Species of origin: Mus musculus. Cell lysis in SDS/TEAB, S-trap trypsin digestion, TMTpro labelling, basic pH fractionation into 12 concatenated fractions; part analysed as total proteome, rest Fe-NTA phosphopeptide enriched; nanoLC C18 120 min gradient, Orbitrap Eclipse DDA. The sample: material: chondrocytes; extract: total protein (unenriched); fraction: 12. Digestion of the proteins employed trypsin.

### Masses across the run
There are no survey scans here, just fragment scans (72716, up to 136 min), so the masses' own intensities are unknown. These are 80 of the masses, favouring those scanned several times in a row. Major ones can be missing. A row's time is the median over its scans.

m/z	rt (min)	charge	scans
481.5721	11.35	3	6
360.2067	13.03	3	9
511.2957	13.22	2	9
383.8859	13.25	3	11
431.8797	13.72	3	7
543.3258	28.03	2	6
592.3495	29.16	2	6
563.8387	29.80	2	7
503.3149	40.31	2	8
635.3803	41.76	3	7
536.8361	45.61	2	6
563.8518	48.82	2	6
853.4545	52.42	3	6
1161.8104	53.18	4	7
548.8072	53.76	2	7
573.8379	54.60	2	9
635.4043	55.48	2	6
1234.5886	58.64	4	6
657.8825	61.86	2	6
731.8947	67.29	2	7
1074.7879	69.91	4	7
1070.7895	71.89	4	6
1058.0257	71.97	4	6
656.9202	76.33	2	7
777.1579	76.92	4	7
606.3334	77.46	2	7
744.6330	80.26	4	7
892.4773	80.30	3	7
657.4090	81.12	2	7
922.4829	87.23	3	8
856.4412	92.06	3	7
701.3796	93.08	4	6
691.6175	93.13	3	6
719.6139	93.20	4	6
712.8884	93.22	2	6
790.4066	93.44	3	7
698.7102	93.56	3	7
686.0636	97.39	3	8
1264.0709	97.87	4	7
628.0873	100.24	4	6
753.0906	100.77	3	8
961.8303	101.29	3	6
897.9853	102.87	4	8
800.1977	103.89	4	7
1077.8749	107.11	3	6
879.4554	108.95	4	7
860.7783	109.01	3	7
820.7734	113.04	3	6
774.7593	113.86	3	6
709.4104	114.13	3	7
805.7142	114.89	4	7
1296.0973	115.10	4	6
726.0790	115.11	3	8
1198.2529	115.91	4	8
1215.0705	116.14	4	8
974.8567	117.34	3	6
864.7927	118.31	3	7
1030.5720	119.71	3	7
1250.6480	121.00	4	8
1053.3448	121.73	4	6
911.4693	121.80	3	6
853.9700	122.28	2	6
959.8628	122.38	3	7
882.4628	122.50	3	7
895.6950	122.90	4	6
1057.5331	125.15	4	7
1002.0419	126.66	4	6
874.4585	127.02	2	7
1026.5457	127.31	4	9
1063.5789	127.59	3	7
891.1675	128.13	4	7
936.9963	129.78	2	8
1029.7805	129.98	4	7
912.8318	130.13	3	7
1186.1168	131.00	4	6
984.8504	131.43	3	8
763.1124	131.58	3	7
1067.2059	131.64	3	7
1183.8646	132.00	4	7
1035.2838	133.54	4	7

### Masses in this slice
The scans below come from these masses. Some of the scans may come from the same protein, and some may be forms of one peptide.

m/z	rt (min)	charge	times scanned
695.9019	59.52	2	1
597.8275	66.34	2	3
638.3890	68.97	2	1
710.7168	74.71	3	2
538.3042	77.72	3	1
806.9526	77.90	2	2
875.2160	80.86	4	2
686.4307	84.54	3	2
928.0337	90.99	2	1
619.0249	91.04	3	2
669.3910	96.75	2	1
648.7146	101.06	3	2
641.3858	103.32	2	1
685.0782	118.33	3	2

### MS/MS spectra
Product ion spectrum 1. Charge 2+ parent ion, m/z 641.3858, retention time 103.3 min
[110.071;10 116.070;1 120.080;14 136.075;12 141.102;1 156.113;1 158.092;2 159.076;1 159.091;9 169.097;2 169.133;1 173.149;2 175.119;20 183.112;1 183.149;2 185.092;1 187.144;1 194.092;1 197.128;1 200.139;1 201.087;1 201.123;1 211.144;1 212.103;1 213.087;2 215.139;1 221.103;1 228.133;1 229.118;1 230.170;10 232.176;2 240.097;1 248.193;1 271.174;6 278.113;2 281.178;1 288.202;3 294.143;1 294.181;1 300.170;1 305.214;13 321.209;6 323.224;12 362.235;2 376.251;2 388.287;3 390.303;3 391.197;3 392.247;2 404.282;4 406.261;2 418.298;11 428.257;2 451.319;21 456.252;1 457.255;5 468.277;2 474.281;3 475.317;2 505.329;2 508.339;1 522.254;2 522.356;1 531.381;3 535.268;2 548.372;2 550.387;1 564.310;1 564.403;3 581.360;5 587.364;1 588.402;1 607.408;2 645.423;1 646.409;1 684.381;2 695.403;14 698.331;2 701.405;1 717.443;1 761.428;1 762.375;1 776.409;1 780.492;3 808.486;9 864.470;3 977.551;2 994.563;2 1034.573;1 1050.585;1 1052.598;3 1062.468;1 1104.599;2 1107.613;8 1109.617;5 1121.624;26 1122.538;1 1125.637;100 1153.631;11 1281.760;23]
Interpreted peaks: y1 +R 175.119, y2 +I 288.202, y3 +W 474.281, y4 +I 587.364, y5 +N 701.405, y6 +Y 864.470, b1 +[+304.2071]-L 418.298, b2 +Y 581.360, b3 +N 695.403, b4 +I 808.486, b5 +W 994.563, y1-NH3 158.092, y2-NH3 271.174, y3-NH3 457.255, y5-NH3 684.381, a1 390.303, a4 780.492, precursor 1281.760, int(YNI) 391.197, Y immonium 136.075, W immonium 159.091, tag ion 305.214
Proposed peptide: [+304.2071]-LYNIWIR
Confidence: secure, 99%

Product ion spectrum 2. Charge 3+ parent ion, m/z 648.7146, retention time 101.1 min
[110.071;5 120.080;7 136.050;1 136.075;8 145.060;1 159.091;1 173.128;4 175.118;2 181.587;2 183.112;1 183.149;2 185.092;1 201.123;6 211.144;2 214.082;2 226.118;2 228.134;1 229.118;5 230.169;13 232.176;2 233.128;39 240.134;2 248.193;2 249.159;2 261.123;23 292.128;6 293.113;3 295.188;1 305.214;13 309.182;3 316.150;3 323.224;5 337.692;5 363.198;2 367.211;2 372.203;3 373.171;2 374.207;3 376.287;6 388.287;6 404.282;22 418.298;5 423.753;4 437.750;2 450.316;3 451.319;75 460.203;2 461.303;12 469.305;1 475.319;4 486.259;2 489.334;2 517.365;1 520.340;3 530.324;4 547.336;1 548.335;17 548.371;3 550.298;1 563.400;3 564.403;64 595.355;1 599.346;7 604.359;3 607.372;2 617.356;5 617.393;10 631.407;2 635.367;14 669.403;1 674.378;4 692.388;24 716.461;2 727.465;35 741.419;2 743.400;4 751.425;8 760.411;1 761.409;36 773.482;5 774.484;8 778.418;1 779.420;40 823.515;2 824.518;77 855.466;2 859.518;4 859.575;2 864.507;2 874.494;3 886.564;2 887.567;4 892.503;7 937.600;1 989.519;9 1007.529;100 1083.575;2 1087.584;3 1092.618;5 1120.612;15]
Interpreted peaks: y1 +K[+304.2071] 451.319, y2 +L 564.403, y3 +Y 727.465, y4 +P 824.518, y5 +L 937.600, y5++ 469.305, b1 +[+304.2071]-V 404.282, b2 +G 461.303, b3 +S 548.335, b4 +S 635.367, b5 +G 692.388, b6 +S 779.420, b7 +L 892.503, b8 +D 1007.529, b9 +L 1120.612, b3-H2O 530.324, b4-H2O 617.356, b5-H2O 674.378, b6-H2O 761.409, b7-H2O 874.494, b8-H2O 989.519, a1 376.287, a3 520.340, a4 607.372, a6 751.425, a7 864.507, a9 1092.618, int(GS) 145.060, int(SL-CO) 173.128, int(SL-H2O) 183.112, int(LP-CO) 183.149, int(SL) 201.123, int(LP) 211.144, int(LD) 229.118, int(PY-CO) 233.128, int(PY) 261.123, int(SLD) 316.150, int(GSLD) 373.171, int(LPY) 374.207, Y immonium 136.075, tag ion 305.214
Proposed peptide: [+304.2071]-VGSSGSLDLPYLK[+304.2071]
Confidence: secure, 99%

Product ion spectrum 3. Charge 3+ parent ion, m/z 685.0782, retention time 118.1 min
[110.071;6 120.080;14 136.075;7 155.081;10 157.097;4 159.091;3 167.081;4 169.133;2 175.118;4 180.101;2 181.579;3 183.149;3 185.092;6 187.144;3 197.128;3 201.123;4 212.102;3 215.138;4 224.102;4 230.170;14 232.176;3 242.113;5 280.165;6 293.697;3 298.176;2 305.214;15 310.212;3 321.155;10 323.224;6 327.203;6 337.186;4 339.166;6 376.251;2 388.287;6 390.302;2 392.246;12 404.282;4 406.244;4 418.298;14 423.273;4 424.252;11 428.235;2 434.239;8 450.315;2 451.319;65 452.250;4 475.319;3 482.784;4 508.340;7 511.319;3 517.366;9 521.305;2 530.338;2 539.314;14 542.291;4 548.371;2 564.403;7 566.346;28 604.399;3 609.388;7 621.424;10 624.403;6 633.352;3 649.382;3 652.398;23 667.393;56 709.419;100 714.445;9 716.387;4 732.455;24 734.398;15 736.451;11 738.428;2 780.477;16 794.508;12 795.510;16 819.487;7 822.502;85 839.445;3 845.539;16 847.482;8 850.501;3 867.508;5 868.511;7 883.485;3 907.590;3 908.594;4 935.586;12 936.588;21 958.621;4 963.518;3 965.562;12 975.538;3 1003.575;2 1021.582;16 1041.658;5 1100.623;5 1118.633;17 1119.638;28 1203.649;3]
Interpreted peaks: y1 +K[+304.2071] 451.319, y2 +D 566.346, y3 +T 667.393, y4 +L 780.477, y5 +S 867.508, y6++ +P 482.784, y7 +G 1021.582, y8 +P 1118.633, b1 +[+304.2071]-S 392.246, b2 +F 539.314, b3 +L 652.398, b4 +G 709.419, b5 +L 822.502, b6 +L 935.586, y3-H2O 649.382, y7-H2O 1003.575, y8-H2O 1100.623, b2-H2O 521.305, a2 511.319, a3 624.403, a5 794.508, a6 907.590, int(PG) 155.081, int(PS-CO) 157.097, int(PS-H2O) 167.081, int(PS) 185.092, int(LT-CO) 187.144, int(LT-H2O) 197.128, int(SL) 201.123, int(LT) 215.138, int(GPS-H2O) 224.102, int(GPS) 242.113, int(PSL-H2O) 280.165, int(PSL) 298.176, int(PGPS) 339.166, int(PGPSL) 452.250, F immonium 120.080, tag ion 305.214
Proposed peptide: [+304.2071]-SFLGLLPGPSLTDK[+304.2071]
Confidence: secure, 99%

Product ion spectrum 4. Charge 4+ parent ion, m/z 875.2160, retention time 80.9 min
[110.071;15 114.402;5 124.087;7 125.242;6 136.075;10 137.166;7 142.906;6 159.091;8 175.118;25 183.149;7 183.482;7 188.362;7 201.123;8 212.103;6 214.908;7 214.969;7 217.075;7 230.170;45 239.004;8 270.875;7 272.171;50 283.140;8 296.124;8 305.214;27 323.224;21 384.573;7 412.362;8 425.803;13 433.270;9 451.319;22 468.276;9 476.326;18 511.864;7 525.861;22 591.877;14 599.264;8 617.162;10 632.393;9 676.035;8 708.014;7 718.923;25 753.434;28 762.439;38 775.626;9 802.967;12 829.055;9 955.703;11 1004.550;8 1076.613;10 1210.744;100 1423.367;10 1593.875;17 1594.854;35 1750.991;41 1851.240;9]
Interpreted peaks: y1 +R 175.118, y2 +P 272.171, b2++ +[+304.2071]-K[+304.2071]L 425.803, b3++ +T 476.326, b4++ +V 525.861, b5 +C[+57.0215] 1210.744, b7++ +PE 718.923, b8++ +S 762.439, b10 +VQ 1750.991, b8-H2O++ 753.434, b9-H2O++ 802.967, int(TV) 201.123, tag ion 305.214
Proposed peptide: [+304.2071]-K[+304.2071]LTVC[+57.0215]PESVQPLSSQSLSASSSTGADPR
Confidence: probable, 90%

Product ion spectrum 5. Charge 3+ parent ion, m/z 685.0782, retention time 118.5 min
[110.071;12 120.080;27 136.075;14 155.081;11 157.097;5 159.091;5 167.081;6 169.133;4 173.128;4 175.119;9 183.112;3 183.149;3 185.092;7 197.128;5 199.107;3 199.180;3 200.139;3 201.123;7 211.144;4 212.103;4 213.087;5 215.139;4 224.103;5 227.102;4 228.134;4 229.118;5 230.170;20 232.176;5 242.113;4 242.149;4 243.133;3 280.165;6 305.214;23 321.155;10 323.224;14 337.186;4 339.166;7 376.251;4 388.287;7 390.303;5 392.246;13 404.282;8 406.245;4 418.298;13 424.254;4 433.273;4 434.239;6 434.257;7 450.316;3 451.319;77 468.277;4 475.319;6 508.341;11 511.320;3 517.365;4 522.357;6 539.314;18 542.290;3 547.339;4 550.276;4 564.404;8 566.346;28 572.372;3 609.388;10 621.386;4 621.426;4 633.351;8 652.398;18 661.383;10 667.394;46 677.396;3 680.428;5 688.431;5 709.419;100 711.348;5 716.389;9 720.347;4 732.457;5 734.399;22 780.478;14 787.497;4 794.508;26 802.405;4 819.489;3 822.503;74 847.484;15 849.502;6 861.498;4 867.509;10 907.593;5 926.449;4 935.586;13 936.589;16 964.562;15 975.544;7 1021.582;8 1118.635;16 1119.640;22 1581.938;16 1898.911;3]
Same precursor as scan 3 and at about the same time. Shared peaks include scan 3's b6, y1, y2, y3, y4, y5, y7 and y8.
Interpreted peaks: y1 +K[+304.2071] 451.319, y2 +D 566.346, y3 +T 667.394, y4 +L 780.478, y5 +S 867.509, y5++ 434.257, y6 +P 964.562, y7 +G 1021.582, y8 +P 1118.635, b1 +[+304.2071]-S 392.246, b2 +F 539.314, b3 +L 652.398, b4 +G 709.419, b5 +L 822.503, b6 +L 935.586, y5-H2O 849.502, a2 511.320, a5 794.508, a6 907.593, int(PG) 155.081, int(PS-CO) 157.097, int(PS-H2O) 167.081, int(SL-CO) 173.128, int(SL-H2O) 183.112, int(LP-CO) 183.149, int(PS) 185.092, int(LT-H2O) 197.128, int(SL) 201.123, int(LP) 211.144, int(LT) 215.139, int(GPS-H2O) 224.103, int(GPS) 242.113, int(PGPS) 339.166, F immonium 120.080, tag ion 305.214
Proposed peptide: [+304.2071]-SFLGLLPGPSLTDK[+304.2071]
Confidence: secure, 99%

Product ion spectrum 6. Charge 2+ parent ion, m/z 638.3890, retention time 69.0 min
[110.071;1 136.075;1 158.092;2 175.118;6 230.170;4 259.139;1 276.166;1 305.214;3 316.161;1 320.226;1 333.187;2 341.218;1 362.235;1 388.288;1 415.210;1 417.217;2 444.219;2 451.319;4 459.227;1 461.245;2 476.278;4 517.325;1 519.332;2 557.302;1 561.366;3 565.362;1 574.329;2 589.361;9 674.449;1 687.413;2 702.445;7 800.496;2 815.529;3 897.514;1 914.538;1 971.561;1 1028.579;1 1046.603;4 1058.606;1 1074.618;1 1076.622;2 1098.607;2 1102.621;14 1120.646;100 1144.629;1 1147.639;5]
Interpreted peaks: y1 +R 175.118, y2 +T 276.166, y3 +G 333.187, y4 +Q 461.245, y5 +L 574.329, y6 +L 687.413, y7 +L 800.496, y8 +N 914.538, b1 +[+304.2071]-G 362.235, b2 +N 476.278, b3 +L 589.361, b4 +L 702.445, b5 +L 815.529, y1-NH3 158.092, y2-NH3 259.139, y3-NH3 316.161, y4-NH3 444.219, y5-NH3 557.302, y8-NH3 897.514, a3 561.366, a4 674.449, int(NLL) 341.218, tag ion 305.214
Proposed peptide: [+304.2071]-GNLLLQGTR
Confidence: secure, 99%

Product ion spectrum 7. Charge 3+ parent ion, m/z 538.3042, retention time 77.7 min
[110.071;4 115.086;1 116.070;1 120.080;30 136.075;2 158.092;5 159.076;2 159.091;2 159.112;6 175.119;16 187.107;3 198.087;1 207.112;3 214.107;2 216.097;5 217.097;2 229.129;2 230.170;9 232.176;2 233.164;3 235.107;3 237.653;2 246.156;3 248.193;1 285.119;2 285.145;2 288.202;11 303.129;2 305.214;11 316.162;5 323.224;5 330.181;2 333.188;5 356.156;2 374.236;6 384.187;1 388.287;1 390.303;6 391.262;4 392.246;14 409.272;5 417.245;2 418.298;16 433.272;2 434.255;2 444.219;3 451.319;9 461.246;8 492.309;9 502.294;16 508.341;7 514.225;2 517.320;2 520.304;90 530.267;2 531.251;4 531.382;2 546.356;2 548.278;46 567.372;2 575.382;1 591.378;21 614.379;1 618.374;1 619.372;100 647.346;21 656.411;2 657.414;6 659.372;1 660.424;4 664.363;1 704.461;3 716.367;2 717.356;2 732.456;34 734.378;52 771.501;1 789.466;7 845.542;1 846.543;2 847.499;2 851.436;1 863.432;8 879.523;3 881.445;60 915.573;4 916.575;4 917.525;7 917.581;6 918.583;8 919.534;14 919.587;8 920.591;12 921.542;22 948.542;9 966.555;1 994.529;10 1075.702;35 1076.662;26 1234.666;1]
Interpreted peaks: y1 +R 175.119, y2 +A 246.156, y3 +S 333.188, y4 +Q 461.246, y5 +S 548.278, y6 +V 647.346, y7 +S 734.378, y8 +F 881.445, y9 +L 994.529, b1 +[+304.2071]-S 392.246, b2 +Q 520.304, b3 +V 619.372, b4 +L 732.456, b5 +F 879.523, b6 +S 966.555, y1-NH3 158.092, y2-NH3 229.129, y3-NH3 316.162, y4-NH3 444.219, y5-H2O 530.267, y5-NH3 531.251, y7-H2O 716.367, y7-NH3 717.356, y8-H2O 863.432, b2-H2O 502.294, b6-H2O 948.542, a2 492.309, a3 591.378, a4 704.461, int(SA) 159.076, int(SV-CO) 159.112, int(SV) 187.107, int(SQ-H2O) 198.087, int(FS-CO) 207.112, int(SQ) 216.097, int(FS-H2O) 217.097, int(FS) 235.107, int(SQS-H2O) 285.119, int(SQS) 303.129, F immonium 120.080, tag ion 305.214
Proposed peptide: [+304.2071]-SQVLFSVSQSAR
Confidence: secure, 99%

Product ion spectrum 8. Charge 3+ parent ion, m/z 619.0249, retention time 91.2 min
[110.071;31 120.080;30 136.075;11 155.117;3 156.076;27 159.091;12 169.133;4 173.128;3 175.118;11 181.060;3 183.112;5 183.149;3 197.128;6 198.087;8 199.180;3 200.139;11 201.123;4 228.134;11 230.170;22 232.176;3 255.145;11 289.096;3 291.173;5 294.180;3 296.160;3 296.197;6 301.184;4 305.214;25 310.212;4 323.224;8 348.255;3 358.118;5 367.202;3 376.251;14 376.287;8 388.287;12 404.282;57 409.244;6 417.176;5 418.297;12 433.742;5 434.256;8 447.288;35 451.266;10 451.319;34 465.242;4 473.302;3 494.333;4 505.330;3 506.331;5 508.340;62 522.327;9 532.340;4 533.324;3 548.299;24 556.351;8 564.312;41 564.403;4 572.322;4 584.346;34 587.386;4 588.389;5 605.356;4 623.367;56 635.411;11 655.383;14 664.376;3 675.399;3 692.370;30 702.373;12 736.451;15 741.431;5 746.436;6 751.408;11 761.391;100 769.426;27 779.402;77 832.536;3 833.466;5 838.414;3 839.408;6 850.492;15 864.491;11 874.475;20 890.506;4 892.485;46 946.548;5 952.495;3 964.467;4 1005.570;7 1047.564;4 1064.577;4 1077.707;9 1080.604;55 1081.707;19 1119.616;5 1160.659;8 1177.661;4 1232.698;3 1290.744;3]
Interpreted peaks: y1 +K[+304.2071] 451.319, y2 +G 508.340, y3 +D 623.367, y4 +L 736.451, y5 +N 850.492, b1 +[+304.2071]-V 404.282, b2 +C[+57.0215] 564.312, b3 +Q 692.370, b4 +S 779.402, b5 +L 892.485, b6 +I 1005.570, b7 +N 1119.616, b8 +L 1232.698, y3-H2O 605.356, y5-NH3 833.466, y6-NH3 946.548, b4-H2O 761.391, b5-H2O 874.475, a1 376.287, a3 664.376, a4 751.408, a5 864.491, int(SL-CO) 173.128, int(SL-H2O) 183.112, int(IN-CO) 200.139, int(SL) 201.123, int(IN) 228.134, int(C[+57.0215]Q) 289.096, tag ion 305.214
Proposed peptide: [+304.2071]-VC[+57.0215]QSLINLDGK[+304.2071]
Confidence: secure, 99%

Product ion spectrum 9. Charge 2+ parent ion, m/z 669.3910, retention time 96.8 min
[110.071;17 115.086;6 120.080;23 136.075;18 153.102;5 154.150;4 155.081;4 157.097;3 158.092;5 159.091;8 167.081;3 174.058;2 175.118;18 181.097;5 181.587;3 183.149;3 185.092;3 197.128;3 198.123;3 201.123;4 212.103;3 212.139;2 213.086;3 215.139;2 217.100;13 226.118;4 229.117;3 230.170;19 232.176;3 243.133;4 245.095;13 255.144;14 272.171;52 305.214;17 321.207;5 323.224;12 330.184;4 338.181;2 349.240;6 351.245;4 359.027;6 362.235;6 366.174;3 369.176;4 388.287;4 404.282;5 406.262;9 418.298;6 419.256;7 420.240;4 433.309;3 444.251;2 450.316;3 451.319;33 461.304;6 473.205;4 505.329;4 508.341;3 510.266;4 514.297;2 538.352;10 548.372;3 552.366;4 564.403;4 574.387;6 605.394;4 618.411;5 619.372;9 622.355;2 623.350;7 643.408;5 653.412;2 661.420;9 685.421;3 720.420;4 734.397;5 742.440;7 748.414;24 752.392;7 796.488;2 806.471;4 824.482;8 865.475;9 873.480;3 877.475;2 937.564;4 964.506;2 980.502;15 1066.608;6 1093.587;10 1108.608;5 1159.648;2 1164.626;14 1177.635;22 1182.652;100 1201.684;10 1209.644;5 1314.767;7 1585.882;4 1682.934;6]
Interpreted peaks: y1 +R 175.118, y2 +P 272.171, y4 +LE 514.297, y7 +LSY 877.475, b1 +[+304.2071]-G 362.235, b2 +V 461.304, b3 +L 574.387, b4 +S 661.420, b5 +Y 824.482, b6 +L 937.564, b7 +E 1066.608, y1-NH3 158.092, y2-NH3 255.144, b4-H2O 643.408, b5-H2O 806.471, a2 433.309, a5 796.488, Y immonium 136.075, tag ion 305.214
Proposed peptide: [+304.2071]-GVLSYLEPR
Confidence: secure, 99%

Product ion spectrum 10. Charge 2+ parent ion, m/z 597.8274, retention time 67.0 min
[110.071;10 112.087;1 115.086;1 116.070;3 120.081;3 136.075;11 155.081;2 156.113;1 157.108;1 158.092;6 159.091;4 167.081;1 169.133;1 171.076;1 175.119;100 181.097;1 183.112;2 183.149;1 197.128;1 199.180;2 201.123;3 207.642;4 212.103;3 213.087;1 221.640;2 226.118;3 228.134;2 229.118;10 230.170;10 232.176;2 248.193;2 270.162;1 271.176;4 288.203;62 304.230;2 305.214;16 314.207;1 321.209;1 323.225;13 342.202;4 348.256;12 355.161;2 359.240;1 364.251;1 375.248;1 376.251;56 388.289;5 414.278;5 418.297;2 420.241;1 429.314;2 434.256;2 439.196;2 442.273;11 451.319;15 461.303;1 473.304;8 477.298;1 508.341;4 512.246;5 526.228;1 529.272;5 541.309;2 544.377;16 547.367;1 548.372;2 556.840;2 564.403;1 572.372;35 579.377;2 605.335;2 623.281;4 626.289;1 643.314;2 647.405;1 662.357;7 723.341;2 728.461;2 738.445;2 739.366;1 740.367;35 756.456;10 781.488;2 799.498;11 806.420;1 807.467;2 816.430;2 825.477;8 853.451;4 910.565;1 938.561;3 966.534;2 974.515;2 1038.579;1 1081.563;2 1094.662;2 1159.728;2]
Interpreted peaks: y1 +R 175.119, y2 +L 288.203, y3 +C[+47.9847] 439.196, y4 +S 526.228, y5 +P 623.281, b1 +[+304.2071]-A 376.251, b2 +P 473.304, b3 +V 572.372, b5 +PS 756.456, y1-H2O 157.108, y1-NH3 158.092, y2-NH3 271.176, b5-H2O 738.445, a1 348.256, a3 544.377, a5 728.461, int(PV-CO) 169.133, int(PV) 197.128, R-NH3 immonium 112.087, tag ion 305.214
Proposed peptide: [+304.2071]-APVPSC[+47.9847]LR
Confidence: probable, 90%

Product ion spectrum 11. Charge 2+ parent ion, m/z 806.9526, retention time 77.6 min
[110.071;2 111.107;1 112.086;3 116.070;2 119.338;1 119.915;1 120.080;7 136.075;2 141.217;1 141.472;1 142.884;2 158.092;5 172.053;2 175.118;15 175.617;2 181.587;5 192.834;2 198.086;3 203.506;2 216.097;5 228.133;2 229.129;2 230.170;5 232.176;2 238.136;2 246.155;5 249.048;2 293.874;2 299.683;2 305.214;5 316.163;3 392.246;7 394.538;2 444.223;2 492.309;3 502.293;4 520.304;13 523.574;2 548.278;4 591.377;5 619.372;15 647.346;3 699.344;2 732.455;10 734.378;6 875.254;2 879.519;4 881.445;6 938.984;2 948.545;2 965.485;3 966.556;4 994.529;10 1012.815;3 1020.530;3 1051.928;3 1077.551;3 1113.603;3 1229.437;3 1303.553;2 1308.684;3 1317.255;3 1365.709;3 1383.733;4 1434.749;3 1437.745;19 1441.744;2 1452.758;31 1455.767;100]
Same neutral mass as scan 7, at another charge and at about the same time. The peaks in common include that scan's b6, y1, y2, y5, y6, y7, y8 and y9.
Interpreted peaks: y1 +R 175.118, y2 +A 246.155, y5 +SQS 548.278, y6 +V 647.346, y7 +S 734.378, y8 +F 881.445, y9 +L 994.529, b1 +[+304.2071]-S 392.246, b2 +Q 520.304, b3 +V 619.372, b4 +L 732.455, b5 +F 879.519, b6 +S 966.556, y1-NH3 158.092, y2-NH3 229.129, y3-NH3 316.163, y4-NH3 444.223, b2-H2O 502.293, b6-H2O 948.545, a2 492.309, a3 591.377, R-NH3 immonium 112.086, F immonium 120.080, tag ion 305.214
Proposed peptide: [+304.2071]-SQVLFSVSQSAR
Confidence: secure, 99%

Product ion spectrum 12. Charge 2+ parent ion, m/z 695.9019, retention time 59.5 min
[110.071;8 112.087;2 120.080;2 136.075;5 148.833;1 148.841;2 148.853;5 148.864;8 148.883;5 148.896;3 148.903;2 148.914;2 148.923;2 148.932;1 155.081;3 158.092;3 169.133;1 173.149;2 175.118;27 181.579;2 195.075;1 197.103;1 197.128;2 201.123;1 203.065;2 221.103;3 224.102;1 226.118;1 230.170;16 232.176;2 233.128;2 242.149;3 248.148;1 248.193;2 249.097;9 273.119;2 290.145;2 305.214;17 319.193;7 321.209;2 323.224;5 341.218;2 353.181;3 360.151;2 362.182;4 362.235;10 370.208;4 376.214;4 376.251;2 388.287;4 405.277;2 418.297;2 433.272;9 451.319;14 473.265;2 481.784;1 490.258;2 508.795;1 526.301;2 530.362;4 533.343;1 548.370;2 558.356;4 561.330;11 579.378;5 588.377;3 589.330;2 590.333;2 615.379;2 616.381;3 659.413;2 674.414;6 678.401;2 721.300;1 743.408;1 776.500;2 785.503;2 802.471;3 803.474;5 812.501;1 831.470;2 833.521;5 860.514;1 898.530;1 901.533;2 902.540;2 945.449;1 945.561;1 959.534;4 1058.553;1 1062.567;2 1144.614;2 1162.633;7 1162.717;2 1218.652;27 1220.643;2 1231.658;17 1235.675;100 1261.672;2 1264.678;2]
Interpreted peaks: y1 +R 175.118, y2 +D 290.145, y4 +IS 490.258, y5 +V 589.330, b1 +[+304.2071]-Q 433.272, b2 +Q 561.330, b3 +L 674.414, b4 +Q 802.471, b5 +V 901.533, y1-NH3 158.092, y2-NH3 273.119, y3-NH3 360.151, a1 405.277, R-NH3 immonium 112.087, tag ion 305.214
Proposed peptide: [+304.2071]-QQLQVISDR
Confidence: secure, 99%

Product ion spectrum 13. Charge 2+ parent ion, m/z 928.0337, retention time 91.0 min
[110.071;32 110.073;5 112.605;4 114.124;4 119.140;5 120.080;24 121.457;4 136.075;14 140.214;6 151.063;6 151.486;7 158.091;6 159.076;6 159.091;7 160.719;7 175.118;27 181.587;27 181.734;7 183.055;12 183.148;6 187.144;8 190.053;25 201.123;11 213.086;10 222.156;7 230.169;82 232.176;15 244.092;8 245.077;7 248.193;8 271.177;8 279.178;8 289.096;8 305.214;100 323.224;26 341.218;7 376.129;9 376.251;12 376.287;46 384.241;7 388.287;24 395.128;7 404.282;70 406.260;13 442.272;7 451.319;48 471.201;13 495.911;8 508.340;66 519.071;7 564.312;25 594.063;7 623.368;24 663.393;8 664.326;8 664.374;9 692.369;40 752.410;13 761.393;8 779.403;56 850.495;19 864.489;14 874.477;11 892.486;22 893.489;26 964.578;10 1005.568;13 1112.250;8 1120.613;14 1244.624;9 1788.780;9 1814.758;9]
The same neutral mass as scan 8, at another charge and at about the same time. The peaks in common include scan 8's b3, b4, b5, b6, y1, y2, y3 and y5.
Interpreted peaks: y1 +K[+304.2071] 451.319, y2 +G 508.340, y3 +D 623.368, y5 +NL 850.495, b1 +[+304.2071]-V 404.282, b2 +C[+57.0215] 564.312, b3 +Q 692.369, b4 +S 779.403, b5 +L 892.486, b6 +I 1005.568, b4-H2O 761.393, b5-H2O 874.477, a1 376.287, a3 664.374, a5 864.489, int(LIN) 341.218, int(C[+57.0215]QS) 376.129, tag ion 305.214
Proposed peptide: [+304.2071]-VC[+57.0215]QSLINLDGK[+304.2071]
Confidence: secure, 99%

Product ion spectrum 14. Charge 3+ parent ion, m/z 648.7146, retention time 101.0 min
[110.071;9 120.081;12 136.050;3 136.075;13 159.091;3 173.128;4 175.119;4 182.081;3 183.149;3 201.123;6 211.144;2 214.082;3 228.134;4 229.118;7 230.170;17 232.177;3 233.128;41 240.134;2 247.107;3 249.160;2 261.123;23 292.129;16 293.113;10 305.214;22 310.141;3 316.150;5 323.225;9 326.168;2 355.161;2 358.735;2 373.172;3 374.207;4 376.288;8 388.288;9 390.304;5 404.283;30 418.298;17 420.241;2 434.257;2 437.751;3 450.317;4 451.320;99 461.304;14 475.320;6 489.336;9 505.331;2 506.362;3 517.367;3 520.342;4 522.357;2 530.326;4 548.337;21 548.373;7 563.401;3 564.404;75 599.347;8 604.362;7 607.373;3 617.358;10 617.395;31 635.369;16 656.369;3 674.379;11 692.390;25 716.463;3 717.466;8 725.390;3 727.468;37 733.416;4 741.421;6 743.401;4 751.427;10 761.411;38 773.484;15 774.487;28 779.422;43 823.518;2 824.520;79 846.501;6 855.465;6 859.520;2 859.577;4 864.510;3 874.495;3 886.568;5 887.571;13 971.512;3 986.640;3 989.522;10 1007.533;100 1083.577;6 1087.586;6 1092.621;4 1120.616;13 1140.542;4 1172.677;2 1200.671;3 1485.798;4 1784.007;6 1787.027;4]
Same precursor as scan 2 and at about the same time. The peaks in common include that scan's b5, b6, b8, b9, y1, y2, y3 and y4.
Interpreted peaks: y1 +K[+304.2071] 451.320, y2 +L 564.404, y3 +Y 727.468, y4 +P 824.520, b1 +[+304.2071]-V 404.283, b2 +G 461.304, b3 +S 548.337, b4 +S 635.369, b5 +G 692.390, b6 +S 779.422, b8 +LD 1007.533, b9 +L 1120.616, y11-H2O++ 733.416, b3-H2O 530.326, b4-H2O 617.358, b5-H2O 674.379, b6-H2O 761.411, b7-H2O 874.495, b8-H2O 989.522, a1 376.288, a3 520.342, a4 607.373, a6 751.427, a9 1092.621, int(SL-CO) 173.128, int(LP-CO) 183.149, int(SL) 201.123, int(LP) 211.144, int(LD) 229.118, int(PY-CO) 233.128, int(PY) 261.123, int(SLD) 316.150, int(GSLD) 373.172, int(LPY) 374.207, Y immonium 136.075, tag ion 305.214
Proposed peptide: [+304.2071]-VGSSGSLDLPYLK[+304.2071]
Confidence: secure, 99%

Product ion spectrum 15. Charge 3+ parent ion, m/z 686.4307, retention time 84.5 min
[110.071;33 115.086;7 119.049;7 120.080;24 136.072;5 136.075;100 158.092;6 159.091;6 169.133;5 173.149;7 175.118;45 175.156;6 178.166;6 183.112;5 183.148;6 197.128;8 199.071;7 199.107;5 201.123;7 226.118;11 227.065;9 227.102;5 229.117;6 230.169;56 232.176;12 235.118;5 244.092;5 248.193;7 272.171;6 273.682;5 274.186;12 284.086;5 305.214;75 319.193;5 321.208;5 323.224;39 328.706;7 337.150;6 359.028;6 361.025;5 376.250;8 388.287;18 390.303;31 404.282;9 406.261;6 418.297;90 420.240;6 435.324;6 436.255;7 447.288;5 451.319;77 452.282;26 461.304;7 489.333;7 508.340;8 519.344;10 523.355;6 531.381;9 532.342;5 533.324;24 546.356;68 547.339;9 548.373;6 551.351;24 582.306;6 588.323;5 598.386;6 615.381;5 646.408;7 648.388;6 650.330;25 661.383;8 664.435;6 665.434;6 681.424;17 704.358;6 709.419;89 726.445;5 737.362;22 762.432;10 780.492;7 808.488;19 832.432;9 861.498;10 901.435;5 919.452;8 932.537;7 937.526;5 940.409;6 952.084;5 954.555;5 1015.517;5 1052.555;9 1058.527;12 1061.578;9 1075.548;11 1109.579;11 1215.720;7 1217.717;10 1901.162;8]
Interpreted peaks: y1 +K[+304.2071] 451.319, b1 +[+304.2071]-L 418.297, b2 +D 533.324, b3 +Q 661.383, b4 +T 762.432, b5 +V 861.498, b6 +A 932.537, b7 +E 1061.578, a1 390.303, tag ion 305.214
Proposed peptide: [+304.2071]-LDQTVAELK[+304.2071]K[+304.2071]
Confidence: secure, 99%

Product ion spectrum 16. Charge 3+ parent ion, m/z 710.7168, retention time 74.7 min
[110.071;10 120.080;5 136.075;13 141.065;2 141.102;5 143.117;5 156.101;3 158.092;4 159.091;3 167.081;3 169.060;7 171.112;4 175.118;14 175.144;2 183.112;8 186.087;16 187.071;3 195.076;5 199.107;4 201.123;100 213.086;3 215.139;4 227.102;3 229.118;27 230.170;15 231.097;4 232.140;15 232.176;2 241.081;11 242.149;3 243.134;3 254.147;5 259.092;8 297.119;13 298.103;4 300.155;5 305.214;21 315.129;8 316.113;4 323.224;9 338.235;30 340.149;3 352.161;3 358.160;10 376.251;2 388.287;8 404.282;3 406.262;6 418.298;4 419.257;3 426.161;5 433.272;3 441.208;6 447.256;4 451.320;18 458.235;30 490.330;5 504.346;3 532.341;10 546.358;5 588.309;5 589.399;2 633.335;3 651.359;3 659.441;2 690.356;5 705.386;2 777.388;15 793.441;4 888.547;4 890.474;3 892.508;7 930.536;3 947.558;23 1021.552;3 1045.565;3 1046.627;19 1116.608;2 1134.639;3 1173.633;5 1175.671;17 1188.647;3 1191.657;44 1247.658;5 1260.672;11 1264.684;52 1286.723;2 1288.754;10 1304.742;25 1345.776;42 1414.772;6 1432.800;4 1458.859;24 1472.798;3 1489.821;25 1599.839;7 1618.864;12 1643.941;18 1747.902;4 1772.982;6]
Interpreted peaks: y1 +R 175.118, y2 +G 232.140, y4 +PE 458.235, y6 +GK[+304.2071] 947.558, y7 +V 1046.627, y8 +E 1175.671, y9 +L 1288.754, y10 +G 1345.776, y11 +L 1458.859, y13 +GQ 1643.941, y14 +E 1772.982, b2 +DL 229.118, b3 +E 358.160, y1-NH3 158.092, y4-NH3 441.208, y6-NH3 930.536, b3-H2O 340.149, a2 201.123, int(EGQ-H2O) 297.119, int(EEG-H2O) 298.103, int(GLE) 300.155, int(EGQ) 315.129, int(EEG) 316.113, int(VGK[+304.2071]) 589.399, tag ion 305.214
Proposed peptide: DLEEGQLGLEVGK[+304.2071]PEGR
Confidence: secure, 99%

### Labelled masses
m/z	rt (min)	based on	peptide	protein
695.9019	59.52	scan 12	[+304.2071]-QQLQVISDR	Cspg4
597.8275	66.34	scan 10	[+304.2071]-APVPSC[+47.9847]LR	Cspg4
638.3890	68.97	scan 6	[+304.2071]-GNLLLQGTR	Cspg4
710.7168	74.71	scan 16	DLEEGQLGLEVGK[+304.2071]PEGR	Cspg4
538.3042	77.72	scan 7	[+304.2071]-SQVLFSVSQSAR	Cspg4
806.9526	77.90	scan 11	[+304.2071]-SQVLFSVSQSAR	Cspg4
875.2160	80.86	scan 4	[+304.2071]-K[+304.2071]LTVC[+57.0215]PESVQPLSSQSLSASSSTGADPR	Cspg4
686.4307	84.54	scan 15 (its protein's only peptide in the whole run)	[+304.2071]-LDQTVAELK[+304.2071]K[+304.2071]	Tbcel (rests on one peptide)
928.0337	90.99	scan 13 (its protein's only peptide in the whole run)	[+304.2071]-VC[+57.0215]QSLINLDGK[+304.2071]	Pip4p2 (rests on one peptide)
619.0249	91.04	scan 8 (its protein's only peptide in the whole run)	[+304.2071]-VC[+57.0215]QSLINLDGK[+304.2071]	Pip4p2 (rests on one peptide)
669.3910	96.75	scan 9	[+304.2071]-GVLSYLEPR	Cspg4
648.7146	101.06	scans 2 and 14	[+304.2071]-VGSSGSLDLPYLK[+304.2071]	Cspg4
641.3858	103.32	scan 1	[+304.2071]-LYNIWIR	Polr1a
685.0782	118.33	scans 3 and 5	[+304.2071]-SFLGLLPGPSLTDK[+304.2071]	Polr1a

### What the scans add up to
- Scans 1, 3 and 5: 2 peptides of DNA-directed RNA polymerase I subunit RPA1 (Polr1a, O35134). These scans cover residues 380-400 of its 1717 residues.
- Scans 2, 4, 6, 7, 9, 10, 11, 12, 14 and 16: 8 peptides of Chondroitin sulfate proteoglycan 4 (Cspg4, Q8VHY0). These scans cover residues 149-161, 312-320, 467-478, 529-536, 837-845, 1594-1621, 1969-1977 and 2122-2138 of its 2327 residues.